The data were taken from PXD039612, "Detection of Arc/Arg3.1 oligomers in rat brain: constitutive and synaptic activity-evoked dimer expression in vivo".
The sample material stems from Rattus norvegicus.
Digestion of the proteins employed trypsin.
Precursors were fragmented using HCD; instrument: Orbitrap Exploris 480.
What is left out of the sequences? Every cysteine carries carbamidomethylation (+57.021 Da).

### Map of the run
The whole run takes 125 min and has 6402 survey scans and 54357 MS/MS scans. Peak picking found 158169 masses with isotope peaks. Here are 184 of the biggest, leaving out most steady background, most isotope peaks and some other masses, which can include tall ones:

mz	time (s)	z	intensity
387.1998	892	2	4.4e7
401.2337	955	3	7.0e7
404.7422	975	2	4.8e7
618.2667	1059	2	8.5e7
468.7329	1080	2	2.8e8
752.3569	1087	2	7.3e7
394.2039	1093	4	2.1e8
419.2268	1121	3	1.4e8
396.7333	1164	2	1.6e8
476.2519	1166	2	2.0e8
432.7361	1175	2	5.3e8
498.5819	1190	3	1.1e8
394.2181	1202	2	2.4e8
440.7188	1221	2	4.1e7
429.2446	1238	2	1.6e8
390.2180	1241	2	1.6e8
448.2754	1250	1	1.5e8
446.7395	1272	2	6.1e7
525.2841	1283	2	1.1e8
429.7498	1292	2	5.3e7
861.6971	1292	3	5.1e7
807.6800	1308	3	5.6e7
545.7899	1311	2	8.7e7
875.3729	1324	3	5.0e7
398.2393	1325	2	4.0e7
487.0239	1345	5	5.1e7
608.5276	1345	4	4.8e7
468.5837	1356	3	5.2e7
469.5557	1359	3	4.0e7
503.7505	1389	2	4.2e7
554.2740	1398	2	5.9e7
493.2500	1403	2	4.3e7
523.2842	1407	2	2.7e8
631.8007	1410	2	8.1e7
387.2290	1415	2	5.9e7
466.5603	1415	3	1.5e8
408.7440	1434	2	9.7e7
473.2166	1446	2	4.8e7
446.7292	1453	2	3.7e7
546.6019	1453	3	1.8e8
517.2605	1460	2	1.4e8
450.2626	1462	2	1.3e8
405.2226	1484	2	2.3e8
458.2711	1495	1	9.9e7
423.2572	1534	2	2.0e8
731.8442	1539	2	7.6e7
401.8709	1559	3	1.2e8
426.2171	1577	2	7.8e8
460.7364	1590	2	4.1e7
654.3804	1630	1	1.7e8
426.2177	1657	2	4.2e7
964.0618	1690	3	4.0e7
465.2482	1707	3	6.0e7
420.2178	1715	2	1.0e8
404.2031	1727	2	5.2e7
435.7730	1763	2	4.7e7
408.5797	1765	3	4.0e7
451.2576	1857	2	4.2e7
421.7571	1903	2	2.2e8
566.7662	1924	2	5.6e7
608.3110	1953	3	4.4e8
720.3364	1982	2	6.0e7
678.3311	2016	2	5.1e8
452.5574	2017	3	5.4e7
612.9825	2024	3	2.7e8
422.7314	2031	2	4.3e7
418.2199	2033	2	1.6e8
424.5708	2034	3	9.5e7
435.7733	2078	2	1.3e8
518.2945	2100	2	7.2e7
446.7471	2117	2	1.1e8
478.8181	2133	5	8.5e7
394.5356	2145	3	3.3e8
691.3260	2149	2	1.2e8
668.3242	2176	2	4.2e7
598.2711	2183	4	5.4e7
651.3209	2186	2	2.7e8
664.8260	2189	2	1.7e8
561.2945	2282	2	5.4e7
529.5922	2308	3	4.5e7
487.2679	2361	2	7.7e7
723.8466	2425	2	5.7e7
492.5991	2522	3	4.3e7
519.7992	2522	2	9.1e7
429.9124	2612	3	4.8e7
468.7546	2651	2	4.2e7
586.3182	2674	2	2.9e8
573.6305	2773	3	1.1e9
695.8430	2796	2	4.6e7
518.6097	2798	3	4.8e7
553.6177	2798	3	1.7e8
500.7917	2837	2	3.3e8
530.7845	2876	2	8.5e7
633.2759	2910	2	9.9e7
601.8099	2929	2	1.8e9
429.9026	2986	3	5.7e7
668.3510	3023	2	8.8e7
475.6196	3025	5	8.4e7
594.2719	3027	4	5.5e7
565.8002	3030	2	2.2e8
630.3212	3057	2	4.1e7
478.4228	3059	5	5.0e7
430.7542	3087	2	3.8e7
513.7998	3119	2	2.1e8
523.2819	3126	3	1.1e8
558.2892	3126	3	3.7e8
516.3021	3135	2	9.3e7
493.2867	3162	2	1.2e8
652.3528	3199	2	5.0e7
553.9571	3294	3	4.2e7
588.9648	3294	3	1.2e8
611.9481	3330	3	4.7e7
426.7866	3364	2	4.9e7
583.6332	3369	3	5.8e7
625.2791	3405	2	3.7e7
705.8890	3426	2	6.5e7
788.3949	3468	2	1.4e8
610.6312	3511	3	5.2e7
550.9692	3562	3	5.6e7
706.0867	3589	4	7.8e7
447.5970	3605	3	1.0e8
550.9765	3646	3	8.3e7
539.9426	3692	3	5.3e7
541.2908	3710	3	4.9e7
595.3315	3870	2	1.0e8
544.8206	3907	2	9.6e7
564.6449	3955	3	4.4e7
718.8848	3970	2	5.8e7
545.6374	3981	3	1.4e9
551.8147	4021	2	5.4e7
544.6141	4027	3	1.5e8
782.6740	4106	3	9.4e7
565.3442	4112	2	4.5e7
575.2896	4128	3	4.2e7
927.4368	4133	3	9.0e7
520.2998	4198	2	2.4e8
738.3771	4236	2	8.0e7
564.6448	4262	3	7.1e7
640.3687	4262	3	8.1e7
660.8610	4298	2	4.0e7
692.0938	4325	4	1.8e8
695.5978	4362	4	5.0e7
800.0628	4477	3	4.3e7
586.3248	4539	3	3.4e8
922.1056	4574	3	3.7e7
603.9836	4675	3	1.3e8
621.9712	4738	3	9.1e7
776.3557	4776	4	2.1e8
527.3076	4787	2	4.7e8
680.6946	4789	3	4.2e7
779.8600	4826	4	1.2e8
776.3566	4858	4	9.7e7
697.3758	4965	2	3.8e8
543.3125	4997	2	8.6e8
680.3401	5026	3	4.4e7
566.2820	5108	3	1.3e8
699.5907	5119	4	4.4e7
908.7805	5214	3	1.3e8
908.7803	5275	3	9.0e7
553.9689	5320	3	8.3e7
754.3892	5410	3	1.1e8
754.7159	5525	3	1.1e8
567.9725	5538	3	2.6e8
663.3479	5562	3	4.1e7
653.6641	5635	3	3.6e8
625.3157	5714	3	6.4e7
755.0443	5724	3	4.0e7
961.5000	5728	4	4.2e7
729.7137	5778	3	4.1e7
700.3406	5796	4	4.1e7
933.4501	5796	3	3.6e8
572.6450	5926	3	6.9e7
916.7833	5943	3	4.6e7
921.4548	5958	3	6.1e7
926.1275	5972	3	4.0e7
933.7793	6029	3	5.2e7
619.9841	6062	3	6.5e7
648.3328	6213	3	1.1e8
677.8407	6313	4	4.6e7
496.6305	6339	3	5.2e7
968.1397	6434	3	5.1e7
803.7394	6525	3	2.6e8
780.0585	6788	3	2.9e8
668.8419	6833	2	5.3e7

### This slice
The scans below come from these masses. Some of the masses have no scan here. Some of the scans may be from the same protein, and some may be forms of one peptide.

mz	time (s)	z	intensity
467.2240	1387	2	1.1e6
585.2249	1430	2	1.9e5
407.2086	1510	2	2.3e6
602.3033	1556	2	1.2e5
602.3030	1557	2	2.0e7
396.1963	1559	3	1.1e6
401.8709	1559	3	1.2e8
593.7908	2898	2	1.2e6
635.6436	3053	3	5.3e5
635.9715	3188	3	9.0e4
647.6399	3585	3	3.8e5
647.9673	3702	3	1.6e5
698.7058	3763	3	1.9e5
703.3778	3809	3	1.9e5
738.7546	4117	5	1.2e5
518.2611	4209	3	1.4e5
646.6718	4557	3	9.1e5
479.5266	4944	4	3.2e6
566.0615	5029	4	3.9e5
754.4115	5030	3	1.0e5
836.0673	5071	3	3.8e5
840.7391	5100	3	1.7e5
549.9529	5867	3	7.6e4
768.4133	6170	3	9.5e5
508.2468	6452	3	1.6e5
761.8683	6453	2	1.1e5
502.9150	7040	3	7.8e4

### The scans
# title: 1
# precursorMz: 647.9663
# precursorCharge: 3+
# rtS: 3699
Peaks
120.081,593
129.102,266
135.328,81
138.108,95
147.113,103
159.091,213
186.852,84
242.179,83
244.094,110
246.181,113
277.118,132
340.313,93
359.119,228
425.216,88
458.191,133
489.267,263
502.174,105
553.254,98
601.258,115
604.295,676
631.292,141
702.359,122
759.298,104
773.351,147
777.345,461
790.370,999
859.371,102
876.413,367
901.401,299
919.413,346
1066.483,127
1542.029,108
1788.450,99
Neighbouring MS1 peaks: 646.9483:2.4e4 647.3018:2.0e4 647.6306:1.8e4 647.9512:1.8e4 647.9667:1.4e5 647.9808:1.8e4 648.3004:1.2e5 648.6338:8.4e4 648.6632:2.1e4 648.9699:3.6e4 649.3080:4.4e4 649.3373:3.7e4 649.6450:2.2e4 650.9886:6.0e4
Potential peptides:
1. FKNEEEVFEWN[Deamidated]NEVK [0.90]
2. FKNEEEVFEWNN[Deamidated]EVK [0.05]
From: Alpha-aminoadipic semialdehyde dehydrogenase (Aldh7a1, Q64057)
Peak assignments for the first candidate:
147.113 y1
246.181 y2
489.267 y4
604.295 y5
790.370 y6
919.413 y7
1066.483 y8
777.345 b6
876.413 b7
129.102 y1-H2O
773.351 y6-NH3
901.401 y7-H2O
244.094 internal NE
277.118 internal FE
359.119 internal N[Deamidated]NE
458.191 internal N[Deamidated]NEV
120.081 imm(F)
159.091 imm(W)

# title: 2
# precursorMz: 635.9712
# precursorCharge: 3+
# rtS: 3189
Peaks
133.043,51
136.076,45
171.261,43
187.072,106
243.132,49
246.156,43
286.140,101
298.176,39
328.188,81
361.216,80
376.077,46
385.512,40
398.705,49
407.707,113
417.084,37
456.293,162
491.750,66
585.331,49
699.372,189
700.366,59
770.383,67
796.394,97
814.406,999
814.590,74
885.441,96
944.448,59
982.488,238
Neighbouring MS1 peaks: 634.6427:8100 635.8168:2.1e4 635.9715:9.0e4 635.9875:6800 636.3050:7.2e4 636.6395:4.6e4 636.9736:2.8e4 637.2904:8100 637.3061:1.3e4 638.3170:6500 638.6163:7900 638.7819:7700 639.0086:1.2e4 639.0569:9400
Potential peptides:
1. GEVITTYCPAN[Deamidated]NEPIAR [0.80]
2. GEVITTYCPANN[Deamidated]EPIAR [0.15]
From: Alpha-aminoadipic semialdehyde dehydrogenase (Aldh7a1, Q64057)
Peak assignments for the first candidate:
246.156 y2
456.293 y4
585.331 y5
699.372 y6
814.406 y7
407.707 y7²⁺
885.441 y8
982.488 y9
491.750 y9²⁺
187.072 b2
286.140 b3
796.394 y7-H2O
398.705 y7-H2O²⁺
133.043 imm(C(cam))
136.076 imm(Y)

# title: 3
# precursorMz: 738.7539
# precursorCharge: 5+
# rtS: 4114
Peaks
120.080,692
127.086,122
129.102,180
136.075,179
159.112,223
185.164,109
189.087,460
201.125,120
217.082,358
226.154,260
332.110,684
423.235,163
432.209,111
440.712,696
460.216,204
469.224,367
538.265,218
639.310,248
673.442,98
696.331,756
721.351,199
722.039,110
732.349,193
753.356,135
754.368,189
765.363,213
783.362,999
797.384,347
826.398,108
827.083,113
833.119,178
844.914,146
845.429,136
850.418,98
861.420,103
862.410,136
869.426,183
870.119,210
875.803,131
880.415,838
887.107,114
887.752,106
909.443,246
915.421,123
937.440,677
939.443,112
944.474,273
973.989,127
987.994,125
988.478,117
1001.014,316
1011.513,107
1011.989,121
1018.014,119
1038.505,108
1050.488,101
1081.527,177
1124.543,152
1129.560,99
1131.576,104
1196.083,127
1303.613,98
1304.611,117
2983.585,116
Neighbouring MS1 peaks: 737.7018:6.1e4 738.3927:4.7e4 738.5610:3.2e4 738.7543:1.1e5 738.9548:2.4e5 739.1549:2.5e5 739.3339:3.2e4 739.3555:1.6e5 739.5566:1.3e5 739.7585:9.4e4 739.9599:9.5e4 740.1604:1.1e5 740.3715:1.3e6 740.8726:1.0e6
Potential peptides:
1. SEDLSTGVPKPPAASILHSHSYSDEFGPSGTDFTR [0.90]
From: Ras/Rap GTPase-activating protein SynGAP (Syngap1, Q9QUH6)
Peak assignments:
423.235 y3
538.265 y4
639.310 y5
696.331 y6
783.362 y7
880.415 y8
440.712 y8²⁺
937.440 y9
469.224 y9²⁺
721.351 y34⁵⁺
217.082 b2
332.110 b3
826.398 b24³⁺
1303.613 b25²⁺
869.426 b25³⁺
765.363 y7-H2O
862.410 y8-H2O
460.216 y9-H2O²⁺
1129.560 b22-NH3²⁺
189.087 a2
201.125 internal LS
226.154 internal PK
120.080 imm(F)
136.075 imm(Y)

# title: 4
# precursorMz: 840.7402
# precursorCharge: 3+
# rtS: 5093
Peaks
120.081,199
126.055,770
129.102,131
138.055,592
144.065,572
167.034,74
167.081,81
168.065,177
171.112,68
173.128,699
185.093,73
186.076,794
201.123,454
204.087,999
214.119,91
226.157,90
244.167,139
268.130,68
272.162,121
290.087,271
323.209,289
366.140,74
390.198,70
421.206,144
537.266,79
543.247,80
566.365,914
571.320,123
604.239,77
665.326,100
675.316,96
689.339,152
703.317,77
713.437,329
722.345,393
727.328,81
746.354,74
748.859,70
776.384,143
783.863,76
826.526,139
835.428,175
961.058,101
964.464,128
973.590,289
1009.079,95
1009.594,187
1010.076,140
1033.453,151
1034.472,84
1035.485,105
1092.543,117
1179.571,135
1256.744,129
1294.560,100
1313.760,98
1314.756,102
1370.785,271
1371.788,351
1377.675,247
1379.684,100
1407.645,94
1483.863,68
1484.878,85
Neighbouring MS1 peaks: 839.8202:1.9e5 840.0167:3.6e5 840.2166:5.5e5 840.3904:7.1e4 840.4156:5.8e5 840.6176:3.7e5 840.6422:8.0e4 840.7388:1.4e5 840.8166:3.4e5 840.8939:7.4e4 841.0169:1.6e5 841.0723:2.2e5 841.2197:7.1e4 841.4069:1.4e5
Potential peptides: not identified

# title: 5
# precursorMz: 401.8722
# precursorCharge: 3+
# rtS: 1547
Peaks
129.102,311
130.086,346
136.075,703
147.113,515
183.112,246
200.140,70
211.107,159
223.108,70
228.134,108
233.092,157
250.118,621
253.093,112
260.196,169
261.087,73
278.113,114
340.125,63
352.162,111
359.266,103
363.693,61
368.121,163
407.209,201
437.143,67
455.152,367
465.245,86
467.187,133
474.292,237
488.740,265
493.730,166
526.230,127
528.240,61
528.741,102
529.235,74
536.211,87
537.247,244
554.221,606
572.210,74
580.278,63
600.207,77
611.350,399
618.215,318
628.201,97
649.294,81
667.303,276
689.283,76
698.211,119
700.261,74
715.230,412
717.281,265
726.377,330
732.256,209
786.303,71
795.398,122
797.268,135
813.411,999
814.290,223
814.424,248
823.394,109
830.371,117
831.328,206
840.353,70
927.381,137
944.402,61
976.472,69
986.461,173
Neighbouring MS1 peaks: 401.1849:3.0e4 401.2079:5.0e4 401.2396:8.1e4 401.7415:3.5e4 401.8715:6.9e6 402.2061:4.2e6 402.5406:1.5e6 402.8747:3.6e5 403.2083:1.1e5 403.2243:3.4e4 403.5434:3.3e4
Potential peptides:
1. LNYSDHDVIK [0.99]
From: AP-2 complex subunit mu (Ap2m1, P84092)
Peak assignments:
147.113 y1
260.196 y2
359.266 y3
474.292 y4
611.350 y5
726.377 y6
363.693 y6²⁺
813.411 y7
407.209 y7²⁺
976.472 y8
488.740 y8²⁺
228.134 b2
944.402 b8
129.102 y1-H2O
130.086 y1-NH3
795.398 y7-H2O
537.247 y9-NH3²⁺
211.107 b2-NH3
927.381 b8-NH3
200.140 a2
250.118 internal NY-CO
253.093 internal DH
278.113 internal NY
340.125 internal SDH
352.162 internal HDV
368.121 internal DHD
455.152 internal SDHD
465.245 internal HDVI
467.187 internal DHDV
136.075 imm(Y)

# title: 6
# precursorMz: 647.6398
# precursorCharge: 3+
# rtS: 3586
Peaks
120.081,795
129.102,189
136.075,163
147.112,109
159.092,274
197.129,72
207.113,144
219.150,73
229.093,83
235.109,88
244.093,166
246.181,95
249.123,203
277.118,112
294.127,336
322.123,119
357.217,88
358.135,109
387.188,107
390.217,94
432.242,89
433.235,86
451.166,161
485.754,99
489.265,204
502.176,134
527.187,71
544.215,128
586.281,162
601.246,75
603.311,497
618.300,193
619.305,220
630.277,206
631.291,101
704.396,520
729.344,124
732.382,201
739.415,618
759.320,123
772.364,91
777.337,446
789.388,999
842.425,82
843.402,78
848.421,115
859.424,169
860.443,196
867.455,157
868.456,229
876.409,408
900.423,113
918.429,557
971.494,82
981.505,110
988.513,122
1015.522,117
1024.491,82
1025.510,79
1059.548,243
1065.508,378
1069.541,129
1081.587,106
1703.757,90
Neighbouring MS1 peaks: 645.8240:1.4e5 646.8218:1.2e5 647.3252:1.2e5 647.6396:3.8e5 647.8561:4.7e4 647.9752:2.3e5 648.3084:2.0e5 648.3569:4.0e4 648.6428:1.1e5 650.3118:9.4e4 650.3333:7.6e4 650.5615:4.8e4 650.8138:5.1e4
Relative to scan 1, this peptide measures about 0.98 Da lighter. Shared peaks include that scan's b6, b7, y1, y2 and y4. Shifted by that mass: scan 1's y5 to 603.311, y6 to 789.388, y7 to 918.429, y8 to 1065.508.
Potential peptides:
1. FKNEEEVFEWNNEVK [0.99]
From: Alpha-aminoadipic semialdehyde dehydrogenase (Aldh7a1, Q64057)
Peak assignments:
147.112 y1
246.181 y2
489.265 y4
603.311 y5
789.388 y6
918.429 y7
1065.508 y8
390.217 b3
777.337 b6
876.409 b7
129.102 y1-H2O
357.217 y3-H2O
586.281 y5-NH3
772.364 y6-NH3
900.423 y7-H2O
630.277 b5-H2O
759.320 b6-H2O
229.093 internal NN
244.093 internal NE
249.123 internal FE-CO
277.118 internal FE
358.135 internal NNE
502.176 internal NEEE
544.215 internal EWNN
120.081 imm(F)
159.092 imm(W)

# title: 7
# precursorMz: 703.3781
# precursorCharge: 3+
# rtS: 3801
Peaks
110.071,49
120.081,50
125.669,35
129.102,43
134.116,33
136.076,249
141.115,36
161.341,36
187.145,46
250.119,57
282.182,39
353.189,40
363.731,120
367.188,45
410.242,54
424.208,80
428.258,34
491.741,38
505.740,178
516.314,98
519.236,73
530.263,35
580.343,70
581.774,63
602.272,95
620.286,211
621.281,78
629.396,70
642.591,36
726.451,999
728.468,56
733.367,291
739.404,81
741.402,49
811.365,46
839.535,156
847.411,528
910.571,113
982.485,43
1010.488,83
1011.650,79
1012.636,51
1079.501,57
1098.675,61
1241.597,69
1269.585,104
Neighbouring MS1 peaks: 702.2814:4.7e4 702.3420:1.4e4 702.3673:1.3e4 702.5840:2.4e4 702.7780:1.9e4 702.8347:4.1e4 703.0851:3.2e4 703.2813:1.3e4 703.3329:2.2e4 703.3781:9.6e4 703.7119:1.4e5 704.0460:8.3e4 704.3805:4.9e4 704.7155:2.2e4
Potential peptides:
1. R[Methyl]STCTINYSTALPLAQGIK [0.85]
From: Alpha-aminoadipic semialdehyde dehydrogenase (Aldh7a1, Q64057)
Peak assignments:
516.314 y5
629.396 y6
726.451 y7
363.731 y7²⁺
839.535 y8
910.571 y9
519.236 b4
620.286 b5
733.367 b6
367.188 b6²⁺
847.411 b7
424.208 b7²⁺
505.740 b8²⁺
1269.585 b11
129.102 y1-H2O
602.272 b5-H2O
1079.501 b9-H2O
1241.597 a11
282.182 internal ALP
410.242 internal PLAQ
580.343 internal PLAQGI
136.076 imm(Y)

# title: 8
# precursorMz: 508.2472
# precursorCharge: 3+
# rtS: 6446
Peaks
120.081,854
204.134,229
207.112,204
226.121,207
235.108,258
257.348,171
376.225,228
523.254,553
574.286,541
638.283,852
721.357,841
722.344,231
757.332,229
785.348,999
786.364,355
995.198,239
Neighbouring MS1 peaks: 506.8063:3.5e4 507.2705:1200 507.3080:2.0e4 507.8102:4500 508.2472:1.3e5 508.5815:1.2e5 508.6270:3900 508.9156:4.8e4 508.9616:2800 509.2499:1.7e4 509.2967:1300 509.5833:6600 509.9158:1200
Potential peptides:
1. GSVFSFLFDM[Oxidation]ATGK [0.90]
From: WD repeat domain 13 (Wdr13, G3V6Q3)
Peak assignments:
204.134 y2
376.225 y4
523.254 y5
638.283 y6
785.348 y7
574.286 y6-CH4SO
721.357 y7-CH4SO
226.121 b3-H2O
207.112 internal FS-CO
235.108 internal FS
120.081 imm(F)

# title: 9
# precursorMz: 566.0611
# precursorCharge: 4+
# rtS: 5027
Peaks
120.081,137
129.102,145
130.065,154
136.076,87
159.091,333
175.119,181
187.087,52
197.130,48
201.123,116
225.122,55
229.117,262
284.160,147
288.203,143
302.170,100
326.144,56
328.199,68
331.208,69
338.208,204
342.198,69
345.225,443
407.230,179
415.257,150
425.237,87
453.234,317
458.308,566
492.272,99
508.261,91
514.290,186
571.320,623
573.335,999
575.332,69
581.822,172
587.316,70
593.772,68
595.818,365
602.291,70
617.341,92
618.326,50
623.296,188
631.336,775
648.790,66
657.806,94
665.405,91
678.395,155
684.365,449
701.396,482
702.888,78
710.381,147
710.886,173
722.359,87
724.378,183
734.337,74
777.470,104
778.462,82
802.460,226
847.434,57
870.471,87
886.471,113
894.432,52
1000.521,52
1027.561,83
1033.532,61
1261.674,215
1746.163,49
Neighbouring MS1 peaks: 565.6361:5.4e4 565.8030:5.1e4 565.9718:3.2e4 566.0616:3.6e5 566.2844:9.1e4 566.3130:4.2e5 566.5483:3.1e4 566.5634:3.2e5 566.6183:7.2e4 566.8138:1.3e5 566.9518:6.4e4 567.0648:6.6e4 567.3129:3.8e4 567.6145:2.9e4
Potential peptides:
1. STLLIHHPQYAWLQDLGLR [0.99]
From: Alpha-aminoadipic semialdehyde dehydrogenase (Aldh7a1, Q64057)
Peak assignments:
175.119 y1
288.203 y2
345.225 y3
458.308 y4
573.335 y5
701.396 y6
302.170 b3
415.257 b4
665.405 b6
802.460 b7
1027.561 b9
514.290 b9²⁺
595.818 b10²⁺
1261.674 b11
631.336 b11²⁺
724.378 b12²⁺
328.199 y3-NH3
684.365 y6-NH3
342.198 y6-H2O²⁺
492.272 y8-NH3²⁺
284.160 b3-H2O
587.316 b10-NH3²⁺
201.123 internal DL-CO
229.117 internal DL
136.076 imm(Y)
159.091 imm(W)

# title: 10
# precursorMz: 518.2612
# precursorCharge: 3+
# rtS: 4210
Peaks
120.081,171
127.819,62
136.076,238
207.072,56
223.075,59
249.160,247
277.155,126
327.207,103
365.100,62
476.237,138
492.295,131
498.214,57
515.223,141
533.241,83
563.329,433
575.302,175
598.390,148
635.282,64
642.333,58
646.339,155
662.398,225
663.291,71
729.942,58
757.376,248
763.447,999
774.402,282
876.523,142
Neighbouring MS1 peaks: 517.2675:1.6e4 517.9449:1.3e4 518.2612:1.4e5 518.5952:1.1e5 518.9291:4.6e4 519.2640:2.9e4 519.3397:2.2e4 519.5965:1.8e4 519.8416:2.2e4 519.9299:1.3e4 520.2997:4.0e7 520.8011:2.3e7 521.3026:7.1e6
Potential peptides:
1. QAVSM[Oxidation]FVQAVEEAK [0.90]
From: Alpha-aminoadipic semialdehyde dehydrogenase (Aldh7a1, Q64057)
Peak assignments:
476.237 y4
575.302 y5
646.339 y6
774.402 y7
533.241 b5
757.376 y7-NH3
120.081 imm(F)

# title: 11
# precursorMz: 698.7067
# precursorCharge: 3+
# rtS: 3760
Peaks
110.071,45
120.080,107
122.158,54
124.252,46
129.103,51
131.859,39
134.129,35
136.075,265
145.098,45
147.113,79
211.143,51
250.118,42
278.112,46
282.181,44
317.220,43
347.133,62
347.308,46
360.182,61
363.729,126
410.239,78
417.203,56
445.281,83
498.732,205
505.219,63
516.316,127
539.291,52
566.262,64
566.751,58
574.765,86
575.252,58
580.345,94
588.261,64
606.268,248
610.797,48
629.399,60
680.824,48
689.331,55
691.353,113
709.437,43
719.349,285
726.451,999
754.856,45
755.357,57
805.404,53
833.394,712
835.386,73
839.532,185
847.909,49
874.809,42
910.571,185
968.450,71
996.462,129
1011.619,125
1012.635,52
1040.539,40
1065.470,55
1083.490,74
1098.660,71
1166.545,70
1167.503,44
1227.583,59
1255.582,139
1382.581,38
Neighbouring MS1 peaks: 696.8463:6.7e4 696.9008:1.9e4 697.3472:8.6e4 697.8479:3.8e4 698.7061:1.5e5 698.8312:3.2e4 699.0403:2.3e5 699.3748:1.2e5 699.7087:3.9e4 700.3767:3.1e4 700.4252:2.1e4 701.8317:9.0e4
Relative to scan 7, the neutral mass is about 14.01 Da lighter. Recurring here: that scan's y5, y6, y7, y7²⁺, y8 and y9. Moved by the same mass, divided by the ion's charge: that scan's b4 to 505.219, b5 to 606.268, b6 to 719.349, b6²⁺ to 360.182, b7 to 833.394.
Potential peptides:
1. RSTCTINYSTALPLAQGIK [0.99]
From: Alpha-aminoadipic semialdehyde dehydrogenase (Aldh7a1, Q64057)
Peak assignments:
147.113 y1
317.220 y3
445.281 y4
516.316 y5
629.399 y6
726.451 y7
363.729 y7²⁺
839.532 y8
910.571 y9
1011.619 y10
1098.660 y11
505.219 b4
606.268 b5
719.349 b6
360.182 b6²⁺
833.394 b7
417.203 b7²⁺
996.462 b8
498.732 b8²⁺
1083.490 b9
1255.582 b11
129.103 y1-H2O
709.437 y7-NH3
588.261 b5-H2O
1065.470 b9-H2O
1166.545 b10-H2O
1167.503 b10-NH3
691.353 a6
805.404 a7
1227.583 a11
211.143 internal LP
250.118 internal NY-CO
278.112 internal NY
282.181 internal ALP
410.239 internal PLAQ
580.345 internal PLAQGI
136.075 imm(Y)

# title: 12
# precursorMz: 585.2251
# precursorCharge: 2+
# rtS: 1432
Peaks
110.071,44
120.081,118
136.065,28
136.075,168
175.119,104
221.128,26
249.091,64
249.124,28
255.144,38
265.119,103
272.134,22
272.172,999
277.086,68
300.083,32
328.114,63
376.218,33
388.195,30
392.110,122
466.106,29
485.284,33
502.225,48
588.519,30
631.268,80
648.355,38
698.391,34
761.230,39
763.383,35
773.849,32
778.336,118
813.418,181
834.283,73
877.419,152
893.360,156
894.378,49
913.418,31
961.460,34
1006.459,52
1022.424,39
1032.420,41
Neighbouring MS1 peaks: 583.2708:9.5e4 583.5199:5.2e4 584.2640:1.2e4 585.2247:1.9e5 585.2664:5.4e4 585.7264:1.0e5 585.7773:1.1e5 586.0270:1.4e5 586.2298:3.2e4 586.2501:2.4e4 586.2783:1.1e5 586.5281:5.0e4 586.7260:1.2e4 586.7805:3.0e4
Potential peptides:
1. M[Oxidation]EDFEDDPR [0.99]
From: WD repeat domain 13 (Wdr13, G3V6Q3)
Peak assignments:
175.119 y1
272.172 y2
502.225 y4
631.268 y5
778.336 y6
893.360 y7
277.086 b2
392.110 b3
255.144 y2-NH3
328.114 b3-CH4SO
834.283 b7-CH4SO
249.091 a2
120.081 imm(F)

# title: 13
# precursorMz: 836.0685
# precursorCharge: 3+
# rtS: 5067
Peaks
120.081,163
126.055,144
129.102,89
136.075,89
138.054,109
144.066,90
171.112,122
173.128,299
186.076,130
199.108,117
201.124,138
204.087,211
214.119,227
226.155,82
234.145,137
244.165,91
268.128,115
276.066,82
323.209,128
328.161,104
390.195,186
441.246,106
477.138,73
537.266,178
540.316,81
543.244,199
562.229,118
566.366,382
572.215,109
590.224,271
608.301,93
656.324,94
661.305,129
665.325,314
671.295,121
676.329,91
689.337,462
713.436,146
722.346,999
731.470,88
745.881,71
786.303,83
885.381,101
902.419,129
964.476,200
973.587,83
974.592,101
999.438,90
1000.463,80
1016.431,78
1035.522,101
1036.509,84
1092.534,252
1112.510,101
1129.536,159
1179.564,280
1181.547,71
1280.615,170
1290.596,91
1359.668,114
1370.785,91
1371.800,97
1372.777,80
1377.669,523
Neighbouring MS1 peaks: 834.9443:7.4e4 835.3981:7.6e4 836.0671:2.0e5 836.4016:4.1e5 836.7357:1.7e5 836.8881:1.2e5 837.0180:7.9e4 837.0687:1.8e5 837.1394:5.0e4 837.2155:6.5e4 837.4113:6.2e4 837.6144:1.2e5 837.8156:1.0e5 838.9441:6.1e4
Potential peptides:
1. GSDCGIVNVNIPTSGAEIGGAFGGEK [0.99]
From: Alpha-aminoadipic semialdehyde dehydrogenase (Aldh7a1, Q64057)
Peak assignments:
390.195 y4
537.266 y5
608.301 y6
665.325 y7
722.346 y8
964.476 y10
1035.522 y11
1092.534 y12
1179.564 y13
1280.615 y14
1377.669 y15
689.337 y15²⁺
745.881 y16²⁺
477.138 b5
590.224 b6
902.419 b9
1016.431 b10
1129.536 b11
129.102 y1-H2O
1359.668 y15-H2O
572.215 b6-H2O
786.303 b8-NH3
885.381 b9-NH3
999.438 b10-NH3
1112.510 b11-NH3
562.229 a6
171.112 internal GI
199.108 internal PT
214.119 internal VN
276.066 internal DC
328.161 internal NVN
441.246 internal NVNI
543.244 internal PTSGAE
120.081 imm(F)

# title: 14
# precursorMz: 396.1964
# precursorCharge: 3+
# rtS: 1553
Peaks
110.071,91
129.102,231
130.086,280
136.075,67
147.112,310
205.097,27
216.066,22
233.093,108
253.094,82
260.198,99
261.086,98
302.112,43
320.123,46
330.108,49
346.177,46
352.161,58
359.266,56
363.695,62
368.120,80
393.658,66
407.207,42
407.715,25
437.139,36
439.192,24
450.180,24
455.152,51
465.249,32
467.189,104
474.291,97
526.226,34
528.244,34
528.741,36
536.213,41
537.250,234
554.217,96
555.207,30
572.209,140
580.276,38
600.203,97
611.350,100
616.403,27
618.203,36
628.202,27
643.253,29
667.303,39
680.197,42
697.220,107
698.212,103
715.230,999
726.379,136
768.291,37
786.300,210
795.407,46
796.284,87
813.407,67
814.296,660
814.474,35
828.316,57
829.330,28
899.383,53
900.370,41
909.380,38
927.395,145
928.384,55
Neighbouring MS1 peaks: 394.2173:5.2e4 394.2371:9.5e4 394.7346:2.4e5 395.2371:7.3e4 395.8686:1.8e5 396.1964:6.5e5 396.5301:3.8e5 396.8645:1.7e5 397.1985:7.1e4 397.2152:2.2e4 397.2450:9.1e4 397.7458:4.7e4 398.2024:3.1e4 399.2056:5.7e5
Relative to scan 5, this peptide measures about 17.03 Da lighter. Shared peaks include that scan's y2, y3, y4, y5, y6, y6²⁺, y7 and y7²⁺. Moved by the same mass: scan 5's b8 to 927.395.
Potential peptides:
1. LN[Ammonia-loss]YSDHDVIK [0.75]
From: AP-2 complex subunit mu (Ap2m1, P84092), if the peptide is right
Peak assignments:
147.112 y1
260.198 y2
359.266 y3
474.291 y4
611.350 y5
726.379 y6
363.695 y6²⁺
813.407 y7
407.207 y7²⁺
537.250 y9²⁺
828.316 b7
927.395 b8
129.102 y1-H2O
130.086 y1-NH3
795.407 y7-H2O
528.244 y9-H2O²⁺
528.741 y9-NH3²⁺
909.380 b8-H2O
346.177 a3
352.161 internal HDV
368.120 internal DHD
455.152 internal SDHD
465.249 internal HDVI
467.189 internal DHDV
110.071 imm(H)
136.075 imm(Y)

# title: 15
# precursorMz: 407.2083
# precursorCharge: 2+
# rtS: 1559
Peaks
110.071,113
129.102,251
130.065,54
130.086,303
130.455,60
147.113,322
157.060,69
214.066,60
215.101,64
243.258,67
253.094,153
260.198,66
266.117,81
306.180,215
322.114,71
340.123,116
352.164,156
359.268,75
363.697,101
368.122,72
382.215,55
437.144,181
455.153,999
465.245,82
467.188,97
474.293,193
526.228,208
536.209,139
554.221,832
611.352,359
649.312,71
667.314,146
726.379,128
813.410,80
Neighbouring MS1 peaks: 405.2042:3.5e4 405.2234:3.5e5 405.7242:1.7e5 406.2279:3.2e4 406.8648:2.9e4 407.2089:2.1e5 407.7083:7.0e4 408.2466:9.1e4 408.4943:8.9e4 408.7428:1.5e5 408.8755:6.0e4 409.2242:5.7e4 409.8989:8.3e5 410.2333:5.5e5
Compared with scan 5, this peptide measures about 390.19 Da lighter. Recurring here: scan 5's y1, y2, y3, y4, y5, y6 and y6²⁺. Shifted by that mass: scan 5's b8 to 554.221 (b5 here).
Potential peptides:
1. SDHDVIK [0.99]
From: AP-2 complex subunit mu (Ap2m1, P84092)
Peak assignments:
147.113 y1
260.198 y2
359.268 y3
474.293 y4
611.352 y5
306.180 y5²⁺
726.379 y6
363.697 y6²⁺
340.123 b3
455.153 b4
554.221 b5
129.102 y1-H2O
130.086 y1-NH3
322.114 b3-H2O
437.144 b4-H2O
536.209 b5-H2O
526.228 a5
813.410 prec
215.101 internal DV
253.094 internal DH
352.164 internal HDV
368.122 internal DHD
465.245 internal HDVI
467.188 internal DHDV
110.071 imm(H)

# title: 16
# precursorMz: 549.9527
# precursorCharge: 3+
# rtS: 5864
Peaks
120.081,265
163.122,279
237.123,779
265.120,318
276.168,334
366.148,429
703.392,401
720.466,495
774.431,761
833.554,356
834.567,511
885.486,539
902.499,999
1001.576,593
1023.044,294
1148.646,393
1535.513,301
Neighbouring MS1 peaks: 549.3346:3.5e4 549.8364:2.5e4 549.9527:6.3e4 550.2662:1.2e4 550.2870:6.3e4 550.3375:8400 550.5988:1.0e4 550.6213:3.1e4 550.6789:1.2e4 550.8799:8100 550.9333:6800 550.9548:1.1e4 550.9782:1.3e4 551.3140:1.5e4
Potential peptides:
1. [Gln->pyro-Glu]-QAVSMFVQAVEEAKK [0.90]
From: Alpha-aminoadipic semialdehyde dehydrogenase (Aldh7a1, Q64057)
Peak assignments:
703.392 y6
774.431 y7
902.499 y8
1001.576 y9
1148.646 y10
885.486 y8-NH3
265.120 b3-NH3
366.148 internal SMF
120.081 imm(F)

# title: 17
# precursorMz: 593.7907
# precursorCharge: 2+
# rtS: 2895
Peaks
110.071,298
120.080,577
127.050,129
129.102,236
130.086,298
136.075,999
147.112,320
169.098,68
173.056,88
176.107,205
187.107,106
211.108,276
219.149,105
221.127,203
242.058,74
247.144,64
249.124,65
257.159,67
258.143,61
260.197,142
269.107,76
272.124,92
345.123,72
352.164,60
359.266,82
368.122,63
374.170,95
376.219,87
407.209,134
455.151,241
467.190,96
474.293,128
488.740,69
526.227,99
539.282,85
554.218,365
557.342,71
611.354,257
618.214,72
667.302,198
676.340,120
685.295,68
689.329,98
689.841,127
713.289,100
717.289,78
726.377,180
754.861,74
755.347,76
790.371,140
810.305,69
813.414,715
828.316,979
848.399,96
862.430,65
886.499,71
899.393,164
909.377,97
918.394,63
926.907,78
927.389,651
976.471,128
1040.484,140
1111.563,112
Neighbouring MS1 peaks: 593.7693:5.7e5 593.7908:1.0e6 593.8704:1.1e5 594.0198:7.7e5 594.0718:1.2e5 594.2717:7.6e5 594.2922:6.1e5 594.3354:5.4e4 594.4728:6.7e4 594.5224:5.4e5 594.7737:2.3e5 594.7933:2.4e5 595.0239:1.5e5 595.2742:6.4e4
Relative to scan 5, this peptide measures about 17.03 Da lighter. The peaks in common include scan 5's y3, y4, y5, y6, y7, y7²⁺, y8 and y8²⁺. Shifted by that mass: that scan's b2 to 211.108, b8 to 927.389.
Potential peptides:
1. LN[Ammonia-loss]YSDHDVIK [0.75]
From: AP-2 complex subunit mu (Ap2m1, P84092), if the peptide is right
Peak assignments:
147.112 y1
260.197 y2
359.266 y3
474.293 y4
611.354 y5
726.377 y6
813.414 y7
407.209 y7²⁺
976.471 y8
488.740 y8²⁺
211.108 b2
374.170 b3
713.289 b6
828.316 b7
927.389 b8
129.102 y1-H2O
130.086 y1-NH3
810.305 b7-H2O
909.377 b8-H2O
685.295 a6
899.393 a8
352.164 internal HDV
368.122 internal DHD
455.151 internal SDHD
467.190 internal DHDV
110.071 imm(H)
136.075 imm(Y)

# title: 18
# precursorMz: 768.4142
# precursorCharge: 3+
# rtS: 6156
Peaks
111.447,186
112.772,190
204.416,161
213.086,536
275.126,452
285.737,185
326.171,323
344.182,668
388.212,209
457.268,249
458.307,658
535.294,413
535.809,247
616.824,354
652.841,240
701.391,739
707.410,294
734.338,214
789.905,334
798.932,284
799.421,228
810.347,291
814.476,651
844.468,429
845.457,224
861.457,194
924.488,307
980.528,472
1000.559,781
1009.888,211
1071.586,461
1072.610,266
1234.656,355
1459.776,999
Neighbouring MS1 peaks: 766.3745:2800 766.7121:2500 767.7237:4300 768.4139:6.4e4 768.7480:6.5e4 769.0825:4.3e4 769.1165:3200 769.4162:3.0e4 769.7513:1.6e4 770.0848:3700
Compared with scan 9, this peptide measures about 42.01 Da heavier. The peaks in common include scan 9's y4 and y6. Shifted by that mass, divided by the ion's charge: scan 9's b3 to 344.182, b4 to 457.268, b6 to 707.410, b7 to 844.468, b9²⁺ to 535.294.
Potential peptides:
1. [Acetyl]-STLLIHHPQYAWLQDLGLR [0.99]
From: Alpha-aminoadipic semialdehyde dehydrogenase (Aldh7a1, Q64057)
Peak assignments:
458.307 y4
701.391 y6
814.476 y7
1000.559 y8
1071.586 y9
1234.656 y10
1459.776 y12
980.528 y16²⁺
344.182 b3
457.268 b4
707.410 b6
844.468 b7
535.294 b9²⁺
616.824 b10²⁺
789.905 y13-H2O²⁺
213.086 b2-H2O
326.171 b3-H2O
275.126 internal HH
388.212 internal IHH

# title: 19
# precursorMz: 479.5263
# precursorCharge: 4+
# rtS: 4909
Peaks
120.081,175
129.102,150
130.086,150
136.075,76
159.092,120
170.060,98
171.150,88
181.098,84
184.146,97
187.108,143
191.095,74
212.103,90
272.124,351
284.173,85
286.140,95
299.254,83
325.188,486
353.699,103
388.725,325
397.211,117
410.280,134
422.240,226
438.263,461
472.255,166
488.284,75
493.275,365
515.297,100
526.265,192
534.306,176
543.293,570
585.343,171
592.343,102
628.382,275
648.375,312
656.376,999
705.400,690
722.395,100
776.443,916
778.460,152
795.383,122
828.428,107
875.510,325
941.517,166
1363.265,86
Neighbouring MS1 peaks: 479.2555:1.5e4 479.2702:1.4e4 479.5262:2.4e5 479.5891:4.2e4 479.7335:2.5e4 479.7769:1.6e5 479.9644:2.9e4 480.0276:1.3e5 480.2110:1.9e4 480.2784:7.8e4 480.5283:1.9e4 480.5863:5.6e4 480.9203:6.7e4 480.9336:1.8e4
Potential peptides: not identified

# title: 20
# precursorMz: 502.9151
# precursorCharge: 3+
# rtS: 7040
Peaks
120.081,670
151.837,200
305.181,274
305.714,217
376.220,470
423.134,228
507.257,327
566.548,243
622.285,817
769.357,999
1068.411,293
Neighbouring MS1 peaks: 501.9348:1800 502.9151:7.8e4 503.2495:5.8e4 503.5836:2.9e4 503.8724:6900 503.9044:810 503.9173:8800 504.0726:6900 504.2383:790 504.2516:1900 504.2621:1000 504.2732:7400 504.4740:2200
Compared with scan 8, the neutral mass is about 16.00 Da lighter. The peaks in common include that scan's y4. Shifted by that mass: scan 8's y5 to 507.257, y6 to 622.285, y7 to 769.357.
Potential peptides:
1. GSVFSFLFDMATGK [0.90]
From: WD repeat domain 13 (Wdr13, G3V6Q3)
Peak assignments:
305.181 y3
376.220 y4
507.257 y5
622.285 y6
769.357 y7
120.081 imm(F)

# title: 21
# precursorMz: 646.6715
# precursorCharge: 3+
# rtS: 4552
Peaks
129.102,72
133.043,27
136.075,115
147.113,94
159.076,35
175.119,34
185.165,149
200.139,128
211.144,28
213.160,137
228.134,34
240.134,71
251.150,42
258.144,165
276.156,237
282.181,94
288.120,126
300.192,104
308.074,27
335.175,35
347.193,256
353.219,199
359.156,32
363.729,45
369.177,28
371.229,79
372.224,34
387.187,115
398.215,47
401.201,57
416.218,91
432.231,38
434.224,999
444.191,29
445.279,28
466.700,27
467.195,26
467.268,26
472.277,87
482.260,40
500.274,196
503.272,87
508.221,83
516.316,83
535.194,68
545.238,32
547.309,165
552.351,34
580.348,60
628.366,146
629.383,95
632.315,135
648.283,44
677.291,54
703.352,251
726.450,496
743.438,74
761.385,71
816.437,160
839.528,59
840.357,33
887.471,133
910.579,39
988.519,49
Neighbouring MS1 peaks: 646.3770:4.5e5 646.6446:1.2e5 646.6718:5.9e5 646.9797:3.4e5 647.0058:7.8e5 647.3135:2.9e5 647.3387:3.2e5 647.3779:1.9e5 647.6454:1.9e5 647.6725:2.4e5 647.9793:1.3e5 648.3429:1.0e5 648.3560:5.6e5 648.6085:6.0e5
Against scan 11, the neutral mass is about 156.11 Da lighter. Recurring here: that scan's y1, y4, y5, y7, y7²⁺, y8 and y9. Shifted by that mass: scan 11's b7 to 677.291 (b6 here), b8 to 840.357 (b7 here).
Potential peptides:
1. STCTINYSTALPLAQGIK [0.90]
From: Alpha-aminoadipic semialdehyde dehydrogenase (Aldh7a1, Q64057)
Peak assignments:
147.113 y1
445.279 y4
516.316 y5
726.450 y7
363.729 y7²⁺
839.528 y8
910.579 y9
677.291 b6
840.357 b7
129.102 y1-H2O
300.192 y3-NH3
545.238 b5-H2O
133.043 imm(C(cam))
136.075 imm(Y)

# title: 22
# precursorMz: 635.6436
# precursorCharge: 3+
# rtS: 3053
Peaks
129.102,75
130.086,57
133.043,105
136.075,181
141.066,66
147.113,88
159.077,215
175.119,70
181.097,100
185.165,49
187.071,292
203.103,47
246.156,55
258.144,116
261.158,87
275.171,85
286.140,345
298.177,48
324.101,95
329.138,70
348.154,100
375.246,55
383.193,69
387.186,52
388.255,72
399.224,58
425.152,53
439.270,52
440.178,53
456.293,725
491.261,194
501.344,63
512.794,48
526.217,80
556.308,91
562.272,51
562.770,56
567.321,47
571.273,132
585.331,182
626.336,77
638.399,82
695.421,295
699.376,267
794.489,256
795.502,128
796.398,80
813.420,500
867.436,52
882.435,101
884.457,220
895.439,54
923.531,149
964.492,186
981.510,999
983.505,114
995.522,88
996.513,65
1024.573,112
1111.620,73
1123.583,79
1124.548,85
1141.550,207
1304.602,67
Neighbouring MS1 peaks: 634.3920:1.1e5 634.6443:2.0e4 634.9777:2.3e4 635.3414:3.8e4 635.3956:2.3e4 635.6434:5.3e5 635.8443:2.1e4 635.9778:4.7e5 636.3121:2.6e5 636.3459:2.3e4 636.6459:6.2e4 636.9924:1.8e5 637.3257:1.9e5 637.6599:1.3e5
Potential peptides:
1. GEVITTYCPANNEPIAR [0.99]
From: Alpha-aminoadipic semialdehyde dehydrogenase (Aldh7a1, Q64057)
Peak assignments:
175.119 y1
246.156 y2
456.293 y4
585.331 y5
699.376 y6
813.420 y7
884.457 y8
981.510 y9
491.261 y9²⁺
1141.550 y10
571.273 y10²⁺
1304.602 y11
187.071 b2
286.140 b3
399.224 b4
439.270 y4-NH3
567.321 y5-H2O
796.398 y7-NH3
867.436 y8-NH3
964.492 y9-NH3
562.272 y10-H2O²⁺
159.077 a2
258.144 a3
203.103 internal TT
324.101 internal YC
425.152 internal TYC
133.043 imm(C(cam))
136.075 imm(Y)
562.770 y10-H2O²⁺+i

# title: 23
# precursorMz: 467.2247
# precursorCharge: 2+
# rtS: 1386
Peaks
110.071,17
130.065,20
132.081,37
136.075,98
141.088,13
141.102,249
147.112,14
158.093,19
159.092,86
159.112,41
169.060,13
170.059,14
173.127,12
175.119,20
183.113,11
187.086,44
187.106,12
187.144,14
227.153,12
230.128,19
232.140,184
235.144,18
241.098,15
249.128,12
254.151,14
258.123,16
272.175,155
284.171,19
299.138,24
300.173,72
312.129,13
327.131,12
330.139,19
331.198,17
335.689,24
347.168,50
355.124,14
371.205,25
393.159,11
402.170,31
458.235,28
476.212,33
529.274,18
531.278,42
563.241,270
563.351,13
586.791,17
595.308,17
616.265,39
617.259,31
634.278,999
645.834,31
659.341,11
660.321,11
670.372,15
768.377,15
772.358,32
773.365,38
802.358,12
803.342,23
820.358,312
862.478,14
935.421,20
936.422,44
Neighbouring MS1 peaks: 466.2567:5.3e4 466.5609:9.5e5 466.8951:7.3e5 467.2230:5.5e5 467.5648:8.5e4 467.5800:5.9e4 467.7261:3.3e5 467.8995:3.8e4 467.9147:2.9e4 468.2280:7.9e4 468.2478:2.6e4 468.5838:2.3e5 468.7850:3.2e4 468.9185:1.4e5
Potential peptides:
1. IWASEDGR [0.99]
From: WD repeat domain 13 (Wdr13, G3V6Q3)
Peak assignments:
175.119 y1
232.140 y2
347.168 y3
476.212 y4
563.241 y5
634.278 y6
820.358 y7
300.173 b2
371.205 b3
458.235 b4
158.093 y1-NH3
330.139 y3-NH3
616.265 y6-H2O
617.259 y6-NH3
402.170 y7-NH3²⁺
272.175 a2
230.128 internal WA-CO
258.123 internal WA
159.092 imm(W)

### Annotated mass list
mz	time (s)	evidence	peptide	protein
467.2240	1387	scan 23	IWASEDGR	Wdr13
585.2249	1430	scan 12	M[Oxidation]EDFEDDPR	Wdr13
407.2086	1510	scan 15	SDHDVIK	Ap2m1
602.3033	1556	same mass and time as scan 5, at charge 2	LNYSDHDVIK	Ap2m1
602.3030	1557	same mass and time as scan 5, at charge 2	LNYSDHDVIK	Ap2m1
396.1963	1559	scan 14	LN[Ammonia-loss]YSDHDVIK (uncertain)	Ap2m1, if the peptide is right
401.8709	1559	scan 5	LNYSDHDVIK	Ap2m1
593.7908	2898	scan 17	LN[Ammonia-loss]YSDHDVIK (uncertain)	Ap2m1, if the peptide is right
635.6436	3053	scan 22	GEVITTYCPANNEPIAR	Aldh7a1
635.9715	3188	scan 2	GEVITTYCPAN[Deamidated]NEPIAR (site uncertain)	Aldh7a1
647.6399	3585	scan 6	FKNEEEVFEWNNEVK	Aldh7a1
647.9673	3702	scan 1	FKNEEEVFEWN[Deamidated]NEVK (site uncertain)	Aldh7a1
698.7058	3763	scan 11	RSTCTINYSTALPLAQGIK	Aldh7a1
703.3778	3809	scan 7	R[Methyl]STCTINYSTALPLAQGIK	Aldh7a1
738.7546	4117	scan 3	SEDLSTGVPKPPAASILHSHSYSDEFGPSGTDFTR	Syngap1
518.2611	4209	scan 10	QAVSM[Oxidation]FVQAVEEAK	Aldh7a1
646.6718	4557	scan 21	STCTINYSTALPLAQGIK	Aldh7a1
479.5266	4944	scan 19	unknown	-
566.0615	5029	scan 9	STLLIHHPQYAWLQDLGLR	Aldh7a1
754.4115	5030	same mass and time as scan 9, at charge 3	STLLIHHPQYAWLQDLGLR	Aldh7a1
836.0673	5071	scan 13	GSDCGIVNVNIPTSGAEIGGAFGGEK	Aldh7a1
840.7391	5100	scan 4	unknown	-
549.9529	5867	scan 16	[Gln->pyro-Glu]-QAVSMFVQAVEEAKK	Aldh7a1
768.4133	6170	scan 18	[Acetyl]-STLLIHHPQYAWLQDLGLR	Aldh7a1
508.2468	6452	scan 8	GSVFSFLFDM[Oxidation]ATGK	Wdr13
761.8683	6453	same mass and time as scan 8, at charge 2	GSVFSFLFDM[Oxidation]ATGK	Wdr13
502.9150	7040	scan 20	GSVFSFLFDMATGK	Wdr13

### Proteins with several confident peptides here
- Scans 1, 2, 6, 7, 9, 10, 11, 13, 16, 18, 21 and 22: 8 peptides of Alpha-aminoadipic semialdehyde dehydrogenase (Aldh7a1, Q64057). These scans cover residues 30-48, 63-79, 376-390, 438-452, 475-500 and 519-537 of its 539 residues.
- Scans 5 and 15: 2 peptides of AP-2 complex subunit mu (Ap2m1, P84092). These scans cover residues 411-420 of its 435 residues. Scans 14 and 17 may belong here too.
- Scans 8, 12, 20 and 23: 3 peptides of WD repeat domain 13 (Wdr13, G3V6Q3). These scans cover residues 93-101, 243-250 and 326-339 of its 485 residues.